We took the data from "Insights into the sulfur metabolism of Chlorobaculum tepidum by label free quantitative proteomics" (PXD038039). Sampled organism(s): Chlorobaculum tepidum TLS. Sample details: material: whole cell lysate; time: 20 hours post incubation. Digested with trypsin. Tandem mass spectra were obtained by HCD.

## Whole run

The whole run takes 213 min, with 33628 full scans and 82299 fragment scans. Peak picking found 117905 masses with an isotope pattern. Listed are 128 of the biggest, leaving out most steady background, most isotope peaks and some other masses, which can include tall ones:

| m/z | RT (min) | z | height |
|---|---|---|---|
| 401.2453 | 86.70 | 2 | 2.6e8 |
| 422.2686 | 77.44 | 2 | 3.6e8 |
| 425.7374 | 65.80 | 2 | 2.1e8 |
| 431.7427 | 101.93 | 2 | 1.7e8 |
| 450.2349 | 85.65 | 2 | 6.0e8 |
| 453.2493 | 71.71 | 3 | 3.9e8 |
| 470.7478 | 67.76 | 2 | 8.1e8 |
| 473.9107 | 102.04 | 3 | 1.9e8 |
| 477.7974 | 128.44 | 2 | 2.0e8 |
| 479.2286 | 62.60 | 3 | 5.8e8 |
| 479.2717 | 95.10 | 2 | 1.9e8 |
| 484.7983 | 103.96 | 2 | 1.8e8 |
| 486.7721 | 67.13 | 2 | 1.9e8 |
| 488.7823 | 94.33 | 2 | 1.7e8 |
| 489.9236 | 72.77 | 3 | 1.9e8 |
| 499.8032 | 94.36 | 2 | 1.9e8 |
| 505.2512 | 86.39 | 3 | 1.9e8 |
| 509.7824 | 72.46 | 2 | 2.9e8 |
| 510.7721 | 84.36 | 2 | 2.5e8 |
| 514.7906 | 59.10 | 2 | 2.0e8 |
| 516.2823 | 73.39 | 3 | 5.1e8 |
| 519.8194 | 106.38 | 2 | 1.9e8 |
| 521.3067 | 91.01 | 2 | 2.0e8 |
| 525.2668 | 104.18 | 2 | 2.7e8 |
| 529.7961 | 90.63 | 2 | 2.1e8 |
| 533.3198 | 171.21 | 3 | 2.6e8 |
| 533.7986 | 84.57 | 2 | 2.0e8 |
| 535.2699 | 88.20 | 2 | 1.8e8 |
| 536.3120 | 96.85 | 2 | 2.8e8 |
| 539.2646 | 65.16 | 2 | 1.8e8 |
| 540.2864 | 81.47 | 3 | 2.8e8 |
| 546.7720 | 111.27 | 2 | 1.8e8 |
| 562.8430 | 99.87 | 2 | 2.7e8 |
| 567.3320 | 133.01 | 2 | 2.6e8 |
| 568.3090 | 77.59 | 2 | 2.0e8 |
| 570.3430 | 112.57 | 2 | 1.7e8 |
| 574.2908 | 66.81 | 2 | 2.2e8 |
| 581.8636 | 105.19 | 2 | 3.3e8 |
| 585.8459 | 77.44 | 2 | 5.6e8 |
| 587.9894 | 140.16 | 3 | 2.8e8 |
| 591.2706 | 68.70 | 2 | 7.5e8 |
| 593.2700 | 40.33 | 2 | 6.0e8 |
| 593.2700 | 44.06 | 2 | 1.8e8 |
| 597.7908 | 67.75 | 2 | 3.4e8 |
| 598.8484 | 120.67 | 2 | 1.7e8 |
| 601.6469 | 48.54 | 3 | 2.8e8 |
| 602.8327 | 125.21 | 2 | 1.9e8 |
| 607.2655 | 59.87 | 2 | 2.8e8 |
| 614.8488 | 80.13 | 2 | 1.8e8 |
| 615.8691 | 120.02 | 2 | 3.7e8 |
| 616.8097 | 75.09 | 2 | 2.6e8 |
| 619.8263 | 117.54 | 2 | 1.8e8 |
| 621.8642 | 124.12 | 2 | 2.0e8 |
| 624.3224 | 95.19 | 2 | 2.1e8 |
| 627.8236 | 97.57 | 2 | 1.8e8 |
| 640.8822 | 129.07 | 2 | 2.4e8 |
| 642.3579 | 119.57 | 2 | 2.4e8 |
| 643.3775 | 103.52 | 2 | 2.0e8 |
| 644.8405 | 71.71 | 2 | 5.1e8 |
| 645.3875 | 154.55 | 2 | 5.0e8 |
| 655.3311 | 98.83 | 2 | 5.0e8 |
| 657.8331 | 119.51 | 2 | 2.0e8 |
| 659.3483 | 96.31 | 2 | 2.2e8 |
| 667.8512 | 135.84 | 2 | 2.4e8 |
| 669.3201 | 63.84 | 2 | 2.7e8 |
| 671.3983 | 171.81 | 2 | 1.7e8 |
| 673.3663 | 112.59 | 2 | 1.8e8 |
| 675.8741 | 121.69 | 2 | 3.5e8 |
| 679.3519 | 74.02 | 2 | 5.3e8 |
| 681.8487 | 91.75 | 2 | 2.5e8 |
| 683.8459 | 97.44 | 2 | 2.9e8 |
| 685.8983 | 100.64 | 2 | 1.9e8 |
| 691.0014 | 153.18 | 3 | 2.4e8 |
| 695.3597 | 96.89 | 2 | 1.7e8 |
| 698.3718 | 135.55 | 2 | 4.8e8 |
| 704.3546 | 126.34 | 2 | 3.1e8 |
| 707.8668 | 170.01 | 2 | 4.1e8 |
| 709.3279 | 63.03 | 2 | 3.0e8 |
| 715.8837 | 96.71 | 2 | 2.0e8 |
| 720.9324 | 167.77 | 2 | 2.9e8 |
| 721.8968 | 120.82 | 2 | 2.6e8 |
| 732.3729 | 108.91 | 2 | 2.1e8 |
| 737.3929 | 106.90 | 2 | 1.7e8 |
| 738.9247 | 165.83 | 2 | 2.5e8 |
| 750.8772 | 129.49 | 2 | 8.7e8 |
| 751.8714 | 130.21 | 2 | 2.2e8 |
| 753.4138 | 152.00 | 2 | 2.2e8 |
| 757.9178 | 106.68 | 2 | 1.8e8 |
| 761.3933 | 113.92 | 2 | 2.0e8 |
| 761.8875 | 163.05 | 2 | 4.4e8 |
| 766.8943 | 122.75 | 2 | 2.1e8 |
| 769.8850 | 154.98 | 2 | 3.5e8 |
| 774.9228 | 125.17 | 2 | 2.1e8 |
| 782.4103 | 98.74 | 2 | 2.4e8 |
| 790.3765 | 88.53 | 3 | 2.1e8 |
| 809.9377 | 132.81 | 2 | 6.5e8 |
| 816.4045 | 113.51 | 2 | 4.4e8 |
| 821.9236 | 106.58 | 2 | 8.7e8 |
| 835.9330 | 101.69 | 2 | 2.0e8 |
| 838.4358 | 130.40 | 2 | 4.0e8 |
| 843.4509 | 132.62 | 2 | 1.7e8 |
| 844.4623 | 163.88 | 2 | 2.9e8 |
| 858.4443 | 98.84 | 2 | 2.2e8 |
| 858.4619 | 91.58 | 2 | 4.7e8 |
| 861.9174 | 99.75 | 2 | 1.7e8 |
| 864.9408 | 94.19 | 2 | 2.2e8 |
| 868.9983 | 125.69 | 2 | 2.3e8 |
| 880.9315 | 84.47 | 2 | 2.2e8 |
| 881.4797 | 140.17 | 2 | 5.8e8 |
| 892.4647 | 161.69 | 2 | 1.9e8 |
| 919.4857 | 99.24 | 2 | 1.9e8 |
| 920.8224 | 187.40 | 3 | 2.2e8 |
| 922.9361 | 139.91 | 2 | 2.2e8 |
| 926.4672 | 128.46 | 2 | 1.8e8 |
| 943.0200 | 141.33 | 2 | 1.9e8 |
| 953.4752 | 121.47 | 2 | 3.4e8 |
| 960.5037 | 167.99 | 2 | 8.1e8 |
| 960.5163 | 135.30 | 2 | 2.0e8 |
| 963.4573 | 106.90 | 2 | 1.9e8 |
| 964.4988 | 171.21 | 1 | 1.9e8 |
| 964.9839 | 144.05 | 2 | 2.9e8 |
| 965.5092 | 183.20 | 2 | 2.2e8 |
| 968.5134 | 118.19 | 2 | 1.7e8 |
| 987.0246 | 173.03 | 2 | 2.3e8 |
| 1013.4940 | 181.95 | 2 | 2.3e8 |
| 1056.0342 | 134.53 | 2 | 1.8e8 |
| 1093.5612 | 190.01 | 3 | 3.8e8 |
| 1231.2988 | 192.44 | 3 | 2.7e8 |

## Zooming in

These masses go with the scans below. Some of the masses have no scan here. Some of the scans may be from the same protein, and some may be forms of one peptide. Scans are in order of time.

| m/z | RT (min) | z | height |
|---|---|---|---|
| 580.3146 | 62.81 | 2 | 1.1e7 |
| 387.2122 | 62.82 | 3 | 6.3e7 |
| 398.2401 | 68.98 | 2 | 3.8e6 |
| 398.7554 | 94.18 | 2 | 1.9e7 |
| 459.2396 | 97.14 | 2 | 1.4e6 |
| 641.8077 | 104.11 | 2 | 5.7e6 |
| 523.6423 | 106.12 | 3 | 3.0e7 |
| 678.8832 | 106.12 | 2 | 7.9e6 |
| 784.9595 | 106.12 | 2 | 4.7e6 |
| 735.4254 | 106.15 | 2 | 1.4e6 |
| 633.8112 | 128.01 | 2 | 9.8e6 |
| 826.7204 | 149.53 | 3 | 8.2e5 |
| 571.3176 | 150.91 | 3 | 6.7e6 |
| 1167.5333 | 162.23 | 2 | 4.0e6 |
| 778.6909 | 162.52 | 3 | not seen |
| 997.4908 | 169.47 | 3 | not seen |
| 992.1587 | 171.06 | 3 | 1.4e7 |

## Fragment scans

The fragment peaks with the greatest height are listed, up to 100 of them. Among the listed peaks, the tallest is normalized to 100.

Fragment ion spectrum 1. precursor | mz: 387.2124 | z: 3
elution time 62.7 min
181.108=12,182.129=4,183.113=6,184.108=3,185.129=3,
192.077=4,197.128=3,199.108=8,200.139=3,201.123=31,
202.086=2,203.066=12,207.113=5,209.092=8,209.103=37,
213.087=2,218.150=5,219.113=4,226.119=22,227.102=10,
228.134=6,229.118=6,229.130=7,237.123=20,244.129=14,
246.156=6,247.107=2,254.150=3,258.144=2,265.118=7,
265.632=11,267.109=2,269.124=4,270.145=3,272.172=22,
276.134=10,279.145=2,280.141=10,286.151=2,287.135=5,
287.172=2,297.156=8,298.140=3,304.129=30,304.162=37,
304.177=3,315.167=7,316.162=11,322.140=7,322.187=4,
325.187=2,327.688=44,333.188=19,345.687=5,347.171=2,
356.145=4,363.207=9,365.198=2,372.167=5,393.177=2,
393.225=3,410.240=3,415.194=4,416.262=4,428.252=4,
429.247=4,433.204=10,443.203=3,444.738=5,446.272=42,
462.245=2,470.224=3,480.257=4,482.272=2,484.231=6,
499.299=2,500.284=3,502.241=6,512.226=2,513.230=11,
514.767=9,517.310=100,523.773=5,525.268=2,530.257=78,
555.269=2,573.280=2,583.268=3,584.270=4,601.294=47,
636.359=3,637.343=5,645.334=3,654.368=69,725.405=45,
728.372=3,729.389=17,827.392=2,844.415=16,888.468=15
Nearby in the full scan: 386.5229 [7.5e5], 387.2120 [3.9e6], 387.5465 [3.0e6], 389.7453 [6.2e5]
Possible sequences: {"IGTYAHAISAR": "very strong, 99%"}
Assigned peaks: y2 at 246.156, y3 at 333.188, y4 at 446.272, y5 at 517.310, y6 at 654.368, y6++ at 327.688, y7 at 725.405, y7++ at 363.207, y8 at 888.468, y8++ at 444.738, y10++ at 523.773, y2-NH3 at 229.130, y3-NH3 at 316.162, y4-NH3 at 429.247, y5-H2O at 499.299, y5-NH3 at 500.284, y6-H2O at 636.359, y6-NH3 at 637.343, y10-H2O++ at 514.767, b3-H2O at 254.150, int AHA at 280.141, int GTY-H2O at 304.129, int GTY at 322.140, int HAI at 322.187, int YAH at 372.167, int GTYA at 393.177, int AHAI at 393.225, int YAHA at 443.203

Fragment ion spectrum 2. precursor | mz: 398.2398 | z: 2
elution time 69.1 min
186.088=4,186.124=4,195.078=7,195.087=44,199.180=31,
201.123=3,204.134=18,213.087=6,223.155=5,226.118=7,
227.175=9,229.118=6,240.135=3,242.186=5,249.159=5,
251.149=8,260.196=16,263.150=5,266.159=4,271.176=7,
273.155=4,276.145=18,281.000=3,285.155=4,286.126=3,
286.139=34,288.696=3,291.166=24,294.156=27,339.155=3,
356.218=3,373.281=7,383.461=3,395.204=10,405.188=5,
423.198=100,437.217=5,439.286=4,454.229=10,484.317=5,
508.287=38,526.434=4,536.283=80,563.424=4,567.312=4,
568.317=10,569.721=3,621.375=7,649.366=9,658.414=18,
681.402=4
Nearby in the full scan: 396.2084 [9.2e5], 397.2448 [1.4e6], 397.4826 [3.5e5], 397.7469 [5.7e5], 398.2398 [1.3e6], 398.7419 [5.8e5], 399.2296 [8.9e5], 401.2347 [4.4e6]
Possible sequences: {"HGVELLK": "very strong, 99%"}
Assigned peaks: y2 at 260.196, y3 at 373.281, y6 at 658.414, b2 at 195.087, b3 at 294.156, b4 at 423.198, b5 at 536.283, b6 at 649.366, y2-H2O at 242.186, y4-H2O at 484.317, b3-H2O at 276.145, b4-H2O at 405.188, a3 at 266.159, a4 at 395.204, a5 at 508.287, a6 at 621.375, int LL-CO at 199.180, int VE-CO at 201.123, int LL at 227.175, int VE at 229.118, int GVE at 286.139, int ELL at 356.218

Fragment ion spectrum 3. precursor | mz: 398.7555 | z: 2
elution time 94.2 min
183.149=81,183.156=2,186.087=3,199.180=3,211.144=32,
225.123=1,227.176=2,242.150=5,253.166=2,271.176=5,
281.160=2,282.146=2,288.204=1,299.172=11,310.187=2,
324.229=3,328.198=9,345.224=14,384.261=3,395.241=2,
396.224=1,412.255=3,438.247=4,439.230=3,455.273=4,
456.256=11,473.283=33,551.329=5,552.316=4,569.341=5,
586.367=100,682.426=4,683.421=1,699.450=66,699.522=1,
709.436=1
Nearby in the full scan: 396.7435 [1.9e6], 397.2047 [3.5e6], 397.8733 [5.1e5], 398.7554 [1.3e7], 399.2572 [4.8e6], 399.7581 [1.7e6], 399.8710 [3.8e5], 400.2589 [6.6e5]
Possible sequences: {"PLLQGLR": "very strong, 99%"}
Assigned peaks: y2 at 288.204, y3 at 345.224, y4 at 473.283, y5 at 586.367, y6 at 699.450, b2 at 211.144, b3 at 324.229, y2-NH3 at 271.176, y3-NH3 at 328.198, y4-H2O at 455.273, y4-NH3 at 456.256, y5-NH3 at 569.341, y6-NH3 at 682.426, a2 at 183.149, int QG at 186.087, int LL-CO at 199.180, int LL at 227.176, int LQ at 242.150, int LQG at 299.172, int LLQG at 412.255

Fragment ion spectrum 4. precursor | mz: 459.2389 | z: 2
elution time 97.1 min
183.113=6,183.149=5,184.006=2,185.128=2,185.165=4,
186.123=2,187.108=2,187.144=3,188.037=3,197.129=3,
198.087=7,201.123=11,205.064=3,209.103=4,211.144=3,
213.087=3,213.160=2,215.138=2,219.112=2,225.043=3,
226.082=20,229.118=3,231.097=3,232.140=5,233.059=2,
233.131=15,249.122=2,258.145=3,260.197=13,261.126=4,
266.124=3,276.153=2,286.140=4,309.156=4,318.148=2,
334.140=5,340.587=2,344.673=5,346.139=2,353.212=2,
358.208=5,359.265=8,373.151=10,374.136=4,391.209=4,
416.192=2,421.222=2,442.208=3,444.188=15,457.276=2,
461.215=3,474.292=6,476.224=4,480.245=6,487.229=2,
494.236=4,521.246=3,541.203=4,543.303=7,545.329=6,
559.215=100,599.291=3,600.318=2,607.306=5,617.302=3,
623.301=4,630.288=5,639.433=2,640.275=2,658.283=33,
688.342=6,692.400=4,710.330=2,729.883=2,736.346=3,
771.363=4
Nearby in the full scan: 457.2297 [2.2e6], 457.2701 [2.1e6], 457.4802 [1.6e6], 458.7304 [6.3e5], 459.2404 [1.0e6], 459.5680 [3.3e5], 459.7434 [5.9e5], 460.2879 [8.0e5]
Possible sequences: {"QD[Dehydrated]FADVLK": "strong, 90%"}
Assigned peaks: y2 at 260.197, y3 at 359.265, y4 at 474.292, y5 at 545.329, y6 at 692.400, b2 at 226.082, b3 at 373.151, b4 at 444.188, b5 at 559.215, b6 at 658.283, b7 at 771.363, b5-H2O at 541.203, b6-H2O at 640.275, a2 at 198.087, a4 at 416.192, a6 at 630.288, int VL-CO at 185.165, int VL at 213.160, int FA at 219.112, int ADV at 286.140, int FAD at 334.140

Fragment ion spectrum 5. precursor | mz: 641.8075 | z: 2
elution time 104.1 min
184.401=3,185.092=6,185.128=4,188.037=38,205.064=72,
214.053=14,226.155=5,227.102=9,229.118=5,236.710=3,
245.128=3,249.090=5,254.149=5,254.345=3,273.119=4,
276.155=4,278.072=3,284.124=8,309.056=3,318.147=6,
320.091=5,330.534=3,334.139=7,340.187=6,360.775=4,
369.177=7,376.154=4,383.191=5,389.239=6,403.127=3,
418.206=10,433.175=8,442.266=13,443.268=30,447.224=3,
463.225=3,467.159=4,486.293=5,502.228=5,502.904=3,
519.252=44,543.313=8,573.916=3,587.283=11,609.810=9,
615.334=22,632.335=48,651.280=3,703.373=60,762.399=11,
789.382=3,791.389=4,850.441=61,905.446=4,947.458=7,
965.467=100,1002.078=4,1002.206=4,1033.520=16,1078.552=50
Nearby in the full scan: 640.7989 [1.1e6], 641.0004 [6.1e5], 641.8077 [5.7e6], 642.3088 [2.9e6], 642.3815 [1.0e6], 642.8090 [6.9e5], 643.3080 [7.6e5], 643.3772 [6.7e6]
Possible sequences: {"GM[Oxidation]IDFAITGADR": "very strong, 99%"}
Assigned peaks: y4 at 418.206, y5 at 519.252, y6 at 632.335, y7 at 703.373, y8 at 850.441, y9 at 965.467, y10 at 1078.552, b2 at 205.064, b3 at 318.147, b4 at 433.175, b6 at 651.280, y2-NH3 at 273.119, y5-NH3 at 502.228, y9-H2O at 947.458, b3-CH4SO at 254.149, b4-CH4SO at 369.177, b6-CH4SO at 587.283, precursor-CH4SO++ at 609.810, int AI at 185.128, int ID at 229.118, int DFA at 334.139, int M[Oxidation]ID at 376.154, int IDFA at 447.224

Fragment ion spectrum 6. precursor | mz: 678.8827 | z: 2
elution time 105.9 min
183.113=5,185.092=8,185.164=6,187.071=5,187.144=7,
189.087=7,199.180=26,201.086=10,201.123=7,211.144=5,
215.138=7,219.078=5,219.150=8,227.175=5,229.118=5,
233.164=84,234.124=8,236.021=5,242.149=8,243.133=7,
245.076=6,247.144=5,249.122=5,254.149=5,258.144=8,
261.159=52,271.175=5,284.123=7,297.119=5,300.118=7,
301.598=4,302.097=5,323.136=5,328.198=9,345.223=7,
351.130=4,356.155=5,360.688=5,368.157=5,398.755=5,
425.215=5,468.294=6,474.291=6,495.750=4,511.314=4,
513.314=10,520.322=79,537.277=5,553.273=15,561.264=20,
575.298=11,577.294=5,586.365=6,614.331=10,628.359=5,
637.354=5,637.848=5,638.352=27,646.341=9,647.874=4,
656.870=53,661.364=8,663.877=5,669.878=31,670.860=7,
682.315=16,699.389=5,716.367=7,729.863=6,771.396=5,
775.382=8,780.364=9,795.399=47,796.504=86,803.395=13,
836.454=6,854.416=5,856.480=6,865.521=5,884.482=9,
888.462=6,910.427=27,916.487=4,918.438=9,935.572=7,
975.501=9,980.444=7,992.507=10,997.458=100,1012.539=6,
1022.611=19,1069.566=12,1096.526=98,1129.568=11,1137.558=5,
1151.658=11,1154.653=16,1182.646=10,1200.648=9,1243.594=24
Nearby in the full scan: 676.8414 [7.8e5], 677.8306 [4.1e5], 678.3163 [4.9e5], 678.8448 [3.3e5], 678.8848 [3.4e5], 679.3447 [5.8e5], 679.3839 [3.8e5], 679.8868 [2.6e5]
Relative to scan 3, the neutral mass is about 560.25 Da heavier. Shared peaks include that scan's y3 and y5. Moved by the same mass: scan 3's b2 to 771.396 (b7 here), b3 to 884.482 (b8 here).
Possible sequences: {"TSESRPLLQGLR": "very strong, 99%"}
Assigned peaks: y3 at 345.223, y5 at 586.365, y7 at 796.504, y7++ at 398.755, y9++ at 520.322, y11++ at 628.359, b2 at 189.087, b5 at 561.264, b7 at 771.396, b8 at 884.482, b9 at 1012.539, b10 at 1069.566, b11 at 1182.646, y2-NH3 at 271.175, y3-NH3 at 328.198, y8-NH3 at 935.572, y8-NH3++ at 468.294, y9-NH3 at 1022.611, y9-H2O++ at 511.314, y10-NH3 at 1151.658, b3-H2O at 300.118, a11 at 1154.653, precursor-H2O++ at 669.878

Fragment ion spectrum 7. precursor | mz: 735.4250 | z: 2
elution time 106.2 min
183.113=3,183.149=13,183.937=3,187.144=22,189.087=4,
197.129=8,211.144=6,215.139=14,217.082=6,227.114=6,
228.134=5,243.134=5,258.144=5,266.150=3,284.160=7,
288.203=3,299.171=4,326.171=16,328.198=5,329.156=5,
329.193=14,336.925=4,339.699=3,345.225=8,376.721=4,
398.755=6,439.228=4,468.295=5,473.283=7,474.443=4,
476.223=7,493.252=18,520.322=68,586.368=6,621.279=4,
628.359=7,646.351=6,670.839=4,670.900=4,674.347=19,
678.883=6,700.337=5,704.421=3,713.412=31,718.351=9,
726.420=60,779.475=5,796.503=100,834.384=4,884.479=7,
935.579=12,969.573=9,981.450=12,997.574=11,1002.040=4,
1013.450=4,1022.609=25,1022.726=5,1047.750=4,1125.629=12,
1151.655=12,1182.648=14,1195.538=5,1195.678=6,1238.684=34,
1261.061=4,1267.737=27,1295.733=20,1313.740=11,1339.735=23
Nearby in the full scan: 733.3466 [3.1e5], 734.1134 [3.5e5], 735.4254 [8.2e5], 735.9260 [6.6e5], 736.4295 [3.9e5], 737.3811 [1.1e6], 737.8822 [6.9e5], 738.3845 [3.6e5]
Compared with scan 6, the neutral mass is about 113.08 Da heavier. The two peak together, so the shorter may have broken off the longer in the ion source. Shared peaks include scan 6's y3, y5, y7, y7++, y9++ and y11++. Moved by the same mass: scan 6's b5 to 674.347 (b6 here), b7 to 884.479 (b8 here), b8 to 997.574 (b9 here), b9 to 1125.629 (b10 here), b10 to 1182.648 (b11 here).
Possible sequences: {"ITSESRPLLQGLR": "very strong, 99%"}
Assigned peaks: y2 at 288.203, y3 at 345.225, y4 at 473.283, y5 at 586.368, y7 at 796.503, y7++ at 398.755, y9++ at 520.322, y11++ at 628.359, y12++ at 678.883, b2 at 215.139, b6 at 674.347, b8 at 884.479, b9 at 997.574, b10 at 1125.629, b11 at 1182.648, b12 at 1295.733, y3-NH3 at 328.198, y7-NH3 at 779.475, y8-NH3 at 935.579, y8-NH3++ at 468.295, y9-NH3 at 1022.609, y10-NH3 at 1151.655, y11-NH3 at 1238.684, y12-NH3 at 1339.735, b2-H2O at 197.129, b3-H2O at 284.160, a2 at 187.144, a6 at 646.351, a9 at 969.573, a12 at 1267.737, precursor-H2O++ at 726.420, int PL-CO at 183.149, int TS at 189.087, int PL at 211.144, int SE at 217.082, int LQG at 299.171

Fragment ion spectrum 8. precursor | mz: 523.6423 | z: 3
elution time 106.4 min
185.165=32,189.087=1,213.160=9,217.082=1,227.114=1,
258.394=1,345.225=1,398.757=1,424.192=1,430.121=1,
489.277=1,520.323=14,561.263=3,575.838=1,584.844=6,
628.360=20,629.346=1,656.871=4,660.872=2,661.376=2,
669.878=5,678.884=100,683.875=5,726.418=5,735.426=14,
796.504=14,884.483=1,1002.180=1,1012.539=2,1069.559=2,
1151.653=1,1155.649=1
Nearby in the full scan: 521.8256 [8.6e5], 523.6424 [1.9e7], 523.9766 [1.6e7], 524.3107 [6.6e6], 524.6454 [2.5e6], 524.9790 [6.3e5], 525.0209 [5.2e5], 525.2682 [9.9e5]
Relative to scan 7, this peptide measures about 99.07 Da heavier. The two peak together, so the shorter may have broken off the longer in the ion source. Shared peaks include that scan's y3, y7, y7++, y9++, y11++ and y12++.
Possible sequences: {"VITSESRPLLQGLR": "very strong, 99%"}
Assigned peaks: y3 at 345.225, y7 at 796.504, y7++ at 398.757, y9++ at 520.323, y10++ at 584.844, y11++ at 628.360, y12++ at 678.884, y13++ at 735.426, b2 at 213.160, y10-NH3 at 1151.653, y10-H2O++ at 575.838, y12-H2O++ at 669.878, y13-H2O++ at 726.418, a2 at 185.165, int TS at 189.087, int SE at 217.082

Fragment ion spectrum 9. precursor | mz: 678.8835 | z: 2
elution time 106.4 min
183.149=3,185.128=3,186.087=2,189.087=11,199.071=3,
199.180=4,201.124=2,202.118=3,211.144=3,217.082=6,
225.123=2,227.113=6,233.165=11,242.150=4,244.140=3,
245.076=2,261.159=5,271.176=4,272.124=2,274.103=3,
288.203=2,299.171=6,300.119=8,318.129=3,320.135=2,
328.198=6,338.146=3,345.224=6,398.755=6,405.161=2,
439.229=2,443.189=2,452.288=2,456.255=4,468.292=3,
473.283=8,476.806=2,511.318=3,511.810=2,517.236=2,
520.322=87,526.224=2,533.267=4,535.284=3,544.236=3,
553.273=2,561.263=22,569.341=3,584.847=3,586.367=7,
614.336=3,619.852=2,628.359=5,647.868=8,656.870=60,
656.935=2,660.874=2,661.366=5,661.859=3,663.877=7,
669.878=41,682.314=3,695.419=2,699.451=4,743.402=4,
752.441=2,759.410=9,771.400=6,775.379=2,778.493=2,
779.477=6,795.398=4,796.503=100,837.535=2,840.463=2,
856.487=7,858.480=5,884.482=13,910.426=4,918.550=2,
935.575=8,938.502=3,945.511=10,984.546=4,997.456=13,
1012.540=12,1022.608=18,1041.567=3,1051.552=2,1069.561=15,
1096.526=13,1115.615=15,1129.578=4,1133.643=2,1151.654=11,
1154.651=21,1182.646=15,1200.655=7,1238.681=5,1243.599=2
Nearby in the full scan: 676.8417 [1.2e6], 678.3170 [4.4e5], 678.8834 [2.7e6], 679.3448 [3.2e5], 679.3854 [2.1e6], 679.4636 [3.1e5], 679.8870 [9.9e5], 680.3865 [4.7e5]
Same precursor as scan 6. Shared peaks include scan 6's b10, b11, y3, y5, y7, y7++, y9++ and y11++.
Possible sequences: {"TSESRPLLQGLR": "very strong, 99%"}
Assigned peaks: y2 at 288.203, y3 at 345.224, y4 at 473.283, y5 at 586.367, y6 at 699.451, y7 at 796.503, y7++ at 398.755, y8++ at 476.806, y9++ at 520.322, y10++ at 584.847, y11++ at 628.359, b2 at 189.087, b3 at 318.129, b4 at 405.161, b5 at 561.263, b7 at 771.400, b8 at 884.482, b9 at 1012.540, b10 at 1069.561, b10++ at 535.284, b11 at 1182.646, y2-NH3 at 271.176, y3-NH3 at 328.198, y4-NH3 at 456.255, y5-NH3 at 569.341, y7-NH3 at 779.477, y8-NH3 at 935.575, y8-NH3++ at 468.292, y9-NH3 at 1022.608, y9-H2O++ at 511.318, y9-NH3++ at 511.810, y10-NH3 at 1151.654, y11-NH3 at 1238.681, b3-H2O at 300.119, b5-NH3 at 544.236, b10-H2O at 1051.552, a5 at 533.267, a7 at 743.402, a8 at 856.487, a9 at 984.546, a10 at 1041.567, a11 at 1154.651, precursor-H2O++ at 669.878, int PL-CO at 183.149, int QG at 186.087, int SE-H2O at 199.071, int PL at 211.144, int SE at 217.082, int LQ at 242.150, int SR at 244.140, int LQG at 299.171, int PLLQ at 452.288

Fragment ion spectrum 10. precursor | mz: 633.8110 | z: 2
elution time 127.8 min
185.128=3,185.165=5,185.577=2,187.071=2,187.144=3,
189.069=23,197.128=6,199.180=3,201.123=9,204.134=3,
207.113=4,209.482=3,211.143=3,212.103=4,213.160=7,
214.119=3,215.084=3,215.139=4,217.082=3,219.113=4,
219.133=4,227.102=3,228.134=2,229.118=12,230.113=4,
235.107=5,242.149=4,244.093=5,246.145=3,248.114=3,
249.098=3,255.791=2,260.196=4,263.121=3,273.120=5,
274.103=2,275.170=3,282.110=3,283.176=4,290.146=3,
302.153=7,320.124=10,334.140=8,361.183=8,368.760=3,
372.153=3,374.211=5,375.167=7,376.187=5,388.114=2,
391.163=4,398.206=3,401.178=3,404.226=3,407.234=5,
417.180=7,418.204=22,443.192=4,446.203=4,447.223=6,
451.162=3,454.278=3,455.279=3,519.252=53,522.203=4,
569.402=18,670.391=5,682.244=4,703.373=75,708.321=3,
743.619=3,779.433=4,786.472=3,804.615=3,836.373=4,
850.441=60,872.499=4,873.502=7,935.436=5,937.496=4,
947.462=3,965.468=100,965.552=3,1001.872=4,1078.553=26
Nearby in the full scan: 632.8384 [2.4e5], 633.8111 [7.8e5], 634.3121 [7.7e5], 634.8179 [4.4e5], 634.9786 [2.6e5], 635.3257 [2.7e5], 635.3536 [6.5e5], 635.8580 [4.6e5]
Against scan 5, this peptide measures about 15.99 Da lighter. Shared peaks include scan 5's y4, y5, y7, y8, y9 and y10. Shifted by that mass: that scan's b2 to 189.069, b3 to 302.153, b4 to 417.180.
Possible sequences: {"GMIDFAITGADR": "very strong, 99%"}
Assigned peaks: y2 at 290.146, y3 at 361.183, y4 at 418.204, y5 at 519.252, y7 at 703.373, y8 at 850.441, y9 at 965.468, y10 at 1078.553, b2 at 189.069, b3 at 302.153, b4 at 417.180, y2-NH3 at 273.120, y4-NH3 at 401.178, y9-H2O at 947.462, int AI at 185.128, int AD at 187.071, int IT-CO at 187.144, int IT-H2O at 197.128, int ID-CO at 201.123, int TGA-H2O at 212.103, int IT at 215.139, int FA at 219.113, int ID at 229.118, int TGA at 230.113, int GAD at 244.093, int DFA at 334.140, int IDF at 376.187, int IDFA at 447.223

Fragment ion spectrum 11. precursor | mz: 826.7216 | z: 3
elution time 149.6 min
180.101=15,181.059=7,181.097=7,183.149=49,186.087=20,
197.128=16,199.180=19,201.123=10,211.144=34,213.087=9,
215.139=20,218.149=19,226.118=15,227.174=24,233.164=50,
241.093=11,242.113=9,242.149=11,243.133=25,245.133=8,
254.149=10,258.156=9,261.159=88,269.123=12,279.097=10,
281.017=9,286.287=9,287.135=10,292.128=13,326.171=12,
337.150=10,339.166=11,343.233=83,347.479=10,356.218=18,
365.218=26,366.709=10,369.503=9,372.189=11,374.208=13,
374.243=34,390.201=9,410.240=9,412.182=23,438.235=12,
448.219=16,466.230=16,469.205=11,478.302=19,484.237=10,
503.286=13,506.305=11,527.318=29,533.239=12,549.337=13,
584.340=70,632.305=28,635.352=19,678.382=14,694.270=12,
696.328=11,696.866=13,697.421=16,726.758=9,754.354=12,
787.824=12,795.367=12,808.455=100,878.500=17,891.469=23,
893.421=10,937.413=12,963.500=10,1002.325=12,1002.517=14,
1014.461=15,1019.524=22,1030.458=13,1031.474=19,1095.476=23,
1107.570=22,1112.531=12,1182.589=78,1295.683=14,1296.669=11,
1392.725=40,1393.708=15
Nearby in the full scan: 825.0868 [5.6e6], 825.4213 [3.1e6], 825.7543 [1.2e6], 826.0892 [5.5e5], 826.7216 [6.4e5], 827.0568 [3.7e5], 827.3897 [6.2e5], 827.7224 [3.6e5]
Possible sequences: {"KM[Oxidation]QEVYDANFENDSLEALFAK": "strong, 90%"}
Assigned peaks: y2 at 218.149, y3 at 365.218, y4 at 478.302, y5 at 549.337, y6 at 678.382, y8 at 878.500, y10 at 1107.570, b4 at 533.239, b5 at 632.305, b6 at 795.367, b9 at 1095.476, y2-NH3 at 201.123, b9-CH4SO at 1031.474

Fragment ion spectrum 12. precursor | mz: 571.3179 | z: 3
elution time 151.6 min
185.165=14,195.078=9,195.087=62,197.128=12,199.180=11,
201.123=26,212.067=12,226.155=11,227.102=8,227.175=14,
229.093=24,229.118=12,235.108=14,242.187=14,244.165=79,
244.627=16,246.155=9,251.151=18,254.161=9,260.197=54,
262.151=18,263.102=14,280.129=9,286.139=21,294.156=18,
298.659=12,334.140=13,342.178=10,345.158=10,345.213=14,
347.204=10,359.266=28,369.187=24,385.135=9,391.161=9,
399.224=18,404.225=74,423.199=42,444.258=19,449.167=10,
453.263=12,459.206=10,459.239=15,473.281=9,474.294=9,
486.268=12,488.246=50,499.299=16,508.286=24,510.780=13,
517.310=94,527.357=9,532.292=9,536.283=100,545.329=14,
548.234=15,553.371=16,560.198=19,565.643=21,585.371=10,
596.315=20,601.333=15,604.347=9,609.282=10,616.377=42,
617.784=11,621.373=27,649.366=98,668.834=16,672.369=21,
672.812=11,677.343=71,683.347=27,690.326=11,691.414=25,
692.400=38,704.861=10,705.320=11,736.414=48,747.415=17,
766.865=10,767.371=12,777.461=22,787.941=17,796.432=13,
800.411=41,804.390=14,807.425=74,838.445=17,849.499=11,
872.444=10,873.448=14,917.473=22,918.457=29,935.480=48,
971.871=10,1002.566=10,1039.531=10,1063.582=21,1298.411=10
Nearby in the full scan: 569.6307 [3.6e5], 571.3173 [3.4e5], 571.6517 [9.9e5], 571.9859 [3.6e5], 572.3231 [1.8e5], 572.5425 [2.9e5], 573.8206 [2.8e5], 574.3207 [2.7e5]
Compared with scan 2, this peptide measures about 916.47 Da heavier. Recurring here: that scan's b2, b3, b4, b5, b6 and y2.
Possible sequences: {"HGVELLKQDFADVLK": "very strong, 99%"}
Assigned peaks: y2 at 260.197, y3 at 359.266, y4 at 474.294, y5 at 545.329, y6 at 692.400, y7 at 807.425, y8 at 935.480, y9 at 1063.582, y9++ at 532.292, y14++ at 787.941, b2 at 195.087, b3 at 294.156, b4 at 423.199, b5 at 536.283, b6 at 649.366, b7 at 777.461, b8++ at 453.263, b9++ at 510.780, b12++ at 677.343, y2-H2O at 242.187, y8-H2O at 917.473, y8-NH3 at 918.457, y8-H2O++ at 459.239, b8-H2O++ at 444.258, b12-NH3++ at 668.834, a5 at 508.286, a6 at 621.373, precursor-NH3+++ at 565.643, int GVE at 286.139, int DFA at 334.140, int QDF at 391.161, int GVEL at 399.224, int DFAD at 449.167

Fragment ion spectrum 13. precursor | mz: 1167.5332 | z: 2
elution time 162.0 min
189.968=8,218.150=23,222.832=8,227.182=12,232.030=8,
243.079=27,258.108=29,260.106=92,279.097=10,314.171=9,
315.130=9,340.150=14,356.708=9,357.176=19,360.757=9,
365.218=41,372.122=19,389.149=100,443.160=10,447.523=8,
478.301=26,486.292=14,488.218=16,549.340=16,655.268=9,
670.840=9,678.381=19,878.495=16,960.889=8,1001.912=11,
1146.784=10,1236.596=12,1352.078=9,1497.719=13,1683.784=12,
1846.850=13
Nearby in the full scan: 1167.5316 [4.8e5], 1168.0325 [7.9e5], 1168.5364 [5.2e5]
Relative to scan 11, the neutral mass is about 144.09 Da lighter. The peaks in common include scan 11's y2, y3, y4, y5, y6 and y8. Moved by the same mass: that scan's b4 to 389.149 (b3 here), b5 to 488.218 (b4 here).
Possible sequences: {"MQEVYDANFENDSLEALFAK": "very strong, 99%"}
Assigned peaks: y2 at 218.150, y3 at 365.218, y4 at 478.301, y5 at 549.340, y6 at 678.381, y8 at 878.495, y13 at 1497.719, y15 at 1683.784, y16 at 1846.850, b2 at 260.106, b3 at 389.149, b4 at 488.218, b2-NH3 at 243.079, b3-NH3 at 372.122, int QE at 258.108, int YD at 279.097, int LEA at 314.171, int QEV at 357.176

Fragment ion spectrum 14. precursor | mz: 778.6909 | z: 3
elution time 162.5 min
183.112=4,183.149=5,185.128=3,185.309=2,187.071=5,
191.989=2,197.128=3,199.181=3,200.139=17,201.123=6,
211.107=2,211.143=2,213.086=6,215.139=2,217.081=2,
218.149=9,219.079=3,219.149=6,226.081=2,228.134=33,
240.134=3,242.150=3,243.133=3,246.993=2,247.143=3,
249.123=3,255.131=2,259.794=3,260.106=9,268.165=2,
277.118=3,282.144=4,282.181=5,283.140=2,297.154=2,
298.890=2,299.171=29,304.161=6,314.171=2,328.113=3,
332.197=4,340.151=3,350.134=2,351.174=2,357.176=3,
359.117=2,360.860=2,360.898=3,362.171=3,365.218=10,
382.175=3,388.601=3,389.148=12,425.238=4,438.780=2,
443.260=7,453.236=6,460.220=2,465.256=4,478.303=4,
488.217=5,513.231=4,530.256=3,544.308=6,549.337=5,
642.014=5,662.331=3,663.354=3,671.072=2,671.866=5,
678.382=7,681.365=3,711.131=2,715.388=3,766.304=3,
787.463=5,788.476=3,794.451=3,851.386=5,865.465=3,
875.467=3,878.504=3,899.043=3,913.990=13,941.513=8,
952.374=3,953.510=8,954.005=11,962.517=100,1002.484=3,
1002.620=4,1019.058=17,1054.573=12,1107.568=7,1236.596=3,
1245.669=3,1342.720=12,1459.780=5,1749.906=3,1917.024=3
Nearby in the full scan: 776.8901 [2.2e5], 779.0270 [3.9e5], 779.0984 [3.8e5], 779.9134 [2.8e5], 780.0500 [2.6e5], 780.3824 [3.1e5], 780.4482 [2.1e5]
Same neutral mass as scan 13, at another charge. Recurring here: scan 13's b3, b4, y2, y3, y4, y5, y6 and y8.
Possible sequences: {"MQEVYDANFENDSLEALFAK": "strong, 90%"}
Assigned peaks: y2 at 218.149, y3 at 365.218, y3++ at 183.112, y4 at 478.303, y5 at 549.337, y6 at 678.382, y8 at 878.504, y10 at 1107.568, b2 at 260.106, b3 at 389.148, b4 at 488.217, b6 at 766.304, y2-H2O at 200.139, y2-NH3 at 201.123, a4 at 460.220
Apparently also in the isolation window: NLALPPGGRPILATISSFPEER [z=3] - b2 at 228.134, b3 at 299.171, y2 at 304.161, y4 at 530.256, y7 at 851.386, y13 at 1459.780

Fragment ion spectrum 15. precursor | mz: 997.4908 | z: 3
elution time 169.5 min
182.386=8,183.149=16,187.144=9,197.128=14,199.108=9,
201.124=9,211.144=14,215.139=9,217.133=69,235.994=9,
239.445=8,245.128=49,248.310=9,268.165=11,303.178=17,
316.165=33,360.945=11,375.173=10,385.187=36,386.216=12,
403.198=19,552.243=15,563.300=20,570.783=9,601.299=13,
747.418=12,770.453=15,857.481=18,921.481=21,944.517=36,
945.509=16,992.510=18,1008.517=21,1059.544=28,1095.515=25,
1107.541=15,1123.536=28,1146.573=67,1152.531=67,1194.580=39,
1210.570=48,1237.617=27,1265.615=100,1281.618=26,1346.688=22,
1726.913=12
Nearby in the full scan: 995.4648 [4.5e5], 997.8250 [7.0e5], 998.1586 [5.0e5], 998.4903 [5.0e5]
Possible sequences: {"LTAWELEHDGIPFASISDSSSAILM[Oxidation]QR": "strong, 90%"}
Assigned peaks: y2 at 303.178, y4 at 563.300, y6 at 747.418, y8 at 921.481, y9 at 1008.517, y10 at 1123.536, y11 at 1210.570, b2 at 215.139, b5 at 601.299, b9 at 1095.515, b10 at 1152.531, b11 at 1265.615, y3-CH4SO at 386.216, y7-CH4SO at 770.453, y8-CH4SO at 857.481, y9-CH4SO at 944.517, y10-CH4SO at 1059.544, y11-CH4SO at 1146.573, y13-CH4SO at 1346.688, b2-H2O at 197.128, b3-H2O at 268.165, a2 at 187.144, a11 at 1237.617, int PFA at 316.165, int PFAS at 403.198

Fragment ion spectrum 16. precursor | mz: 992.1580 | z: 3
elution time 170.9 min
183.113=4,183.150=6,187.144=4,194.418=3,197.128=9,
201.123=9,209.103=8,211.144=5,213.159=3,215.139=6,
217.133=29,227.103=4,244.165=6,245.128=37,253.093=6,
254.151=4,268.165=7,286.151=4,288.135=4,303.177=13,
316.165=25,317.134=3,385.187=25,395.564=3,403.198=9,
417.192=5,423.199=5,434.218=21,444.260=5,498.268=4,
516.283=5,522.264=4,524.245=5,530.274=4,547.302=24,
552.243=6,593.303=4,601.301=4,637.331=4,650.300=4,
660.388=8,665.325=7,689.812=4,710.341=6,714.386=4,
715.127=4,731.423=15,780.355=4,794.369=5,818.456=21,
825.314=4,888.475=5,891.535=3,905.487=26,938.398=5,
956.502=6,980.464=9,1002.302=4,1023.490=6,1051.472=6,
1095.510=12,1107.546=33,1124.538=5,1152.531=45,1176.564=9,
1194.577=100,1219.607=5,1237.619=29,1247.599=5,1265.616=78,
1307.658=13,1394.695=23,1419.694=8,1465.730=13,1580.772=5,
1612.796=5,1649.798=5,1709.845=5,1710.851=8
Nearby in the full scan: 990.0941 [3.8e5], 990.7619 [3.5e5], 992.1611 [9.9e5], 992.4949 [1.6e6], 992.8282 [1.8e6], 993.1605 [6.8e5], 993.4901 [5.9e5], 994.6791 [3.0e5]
Against scan 15, this peptide measures about 16.00 Da lighter. Shared peaks include scan 15's b2, b5, b9, b10, b11 and y2. Shifted by that mass: that scan's y4 to 547.302, y6 to 731.423, y8 to 905.487, y10 to 1107.546, y11 to 1194.577.
Possible sequences: {"LTAWELEHDGIPFASISDSSSAILMQR": "very strong, 99%"}
Assigned peaks: y2 at 303.177, y3 at 434.218, y4 at 547.302, y5 at 660.388, y6 at 731.423, y7 at 818.456, y8 at 905.487, y10 at 1107.546, y11 at 1194.577, y12 at 1307.658, y13 at 1394.695, y14 at 1465.730, y15 at 1612.796, y16 at 1709.845, b2 at 215.139, b5 at 601.301, b6 at 714.386, b9 at 1095.510, b10 at 1152.531, b11 at 1265.616, b14 at 1580.772, y2-NH3 at 286.151, y3-NH3 at 417.192, y4-NH3 at 530.274, y11-H2O at 1176.564, b2-H2O at 197.128, b3-H2O at 268.165, b11-H2O at 1247.599, b15-H2O at 1649.798, a2 at 187.144, a10 at 1124.538, a11 at 1237.619, int SI-H2O at 183.113, int IP-CO at 183.150, int SI at 201.123, int IP at 211.144, int PF-CO at 217.133, int PF at 245.128, int HD at 253.093, int PFA at 316.165, int PFAS at 403.198, int HDGI at 423.199, int PFASI at 516.283, y16 isotope at 1710.851

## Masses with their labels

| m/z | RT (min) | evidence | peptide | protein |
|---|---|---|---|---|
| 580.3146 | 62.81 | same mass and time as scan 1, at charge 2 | IGTYAHAISAR | mtnA |
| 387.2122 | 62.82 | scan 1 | IGTYAHAISAR | mtnA |
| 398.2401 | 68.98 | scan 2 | HGVELLK | mtnA |
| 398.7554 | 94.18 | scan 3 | PLLQGLR | mtnA |
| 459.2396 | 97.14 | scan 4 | QD[Dehydrated]FADVLK | mtnA |
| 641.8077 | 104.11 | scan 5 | GM[Oxidation]IDFAITGADR | mtnA |
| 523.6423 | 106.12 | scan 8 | VITSESRPLLQGLR | mtnA |
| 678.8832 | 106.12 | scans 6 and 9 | TSESRPLLQGLR | mtnA |
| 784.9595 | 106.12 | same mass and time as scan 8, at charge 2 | VITSESRPLLQGLR | mtnA |
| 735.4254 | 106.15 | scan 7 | ITSESRPLLQGLR | mtnA |
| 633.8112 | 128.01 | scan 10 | GMIDFAITGADR | mtnA |
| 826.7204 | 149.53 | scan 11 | KM[Oxidation]QEVYDANFENDSLEALFAK | mtnA |
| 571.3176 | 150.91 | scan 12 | HGVELLKQDFADVLK | mtnA |
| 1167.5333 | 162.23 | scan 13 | MQEVYDANFENDSLEALFAK | mtnA |
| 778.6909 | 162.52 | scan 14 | MQEVYDANFENDSLEALFAK | mtnA |
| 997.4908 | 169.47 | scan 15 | LTAWELEHDGIPFASISDSSSAILM[Oxidation]QR | mtnA |
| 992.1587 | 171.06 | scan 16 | LTAWELEHDGIPFASISDSSSAILMQR | mtnA |

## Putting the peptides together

- Scans 1, 2, 3, 4, 5, 6, 7, 8, 9, 10, 11, 12, 13, 14, 15 and 16: 12 peptides of Methylthioribose-1-phosphate isomerase (mtnA, Q8KBH1). These scans cover residues 99-119, 141-155, 194-246 and 257-267 of its 354 residues.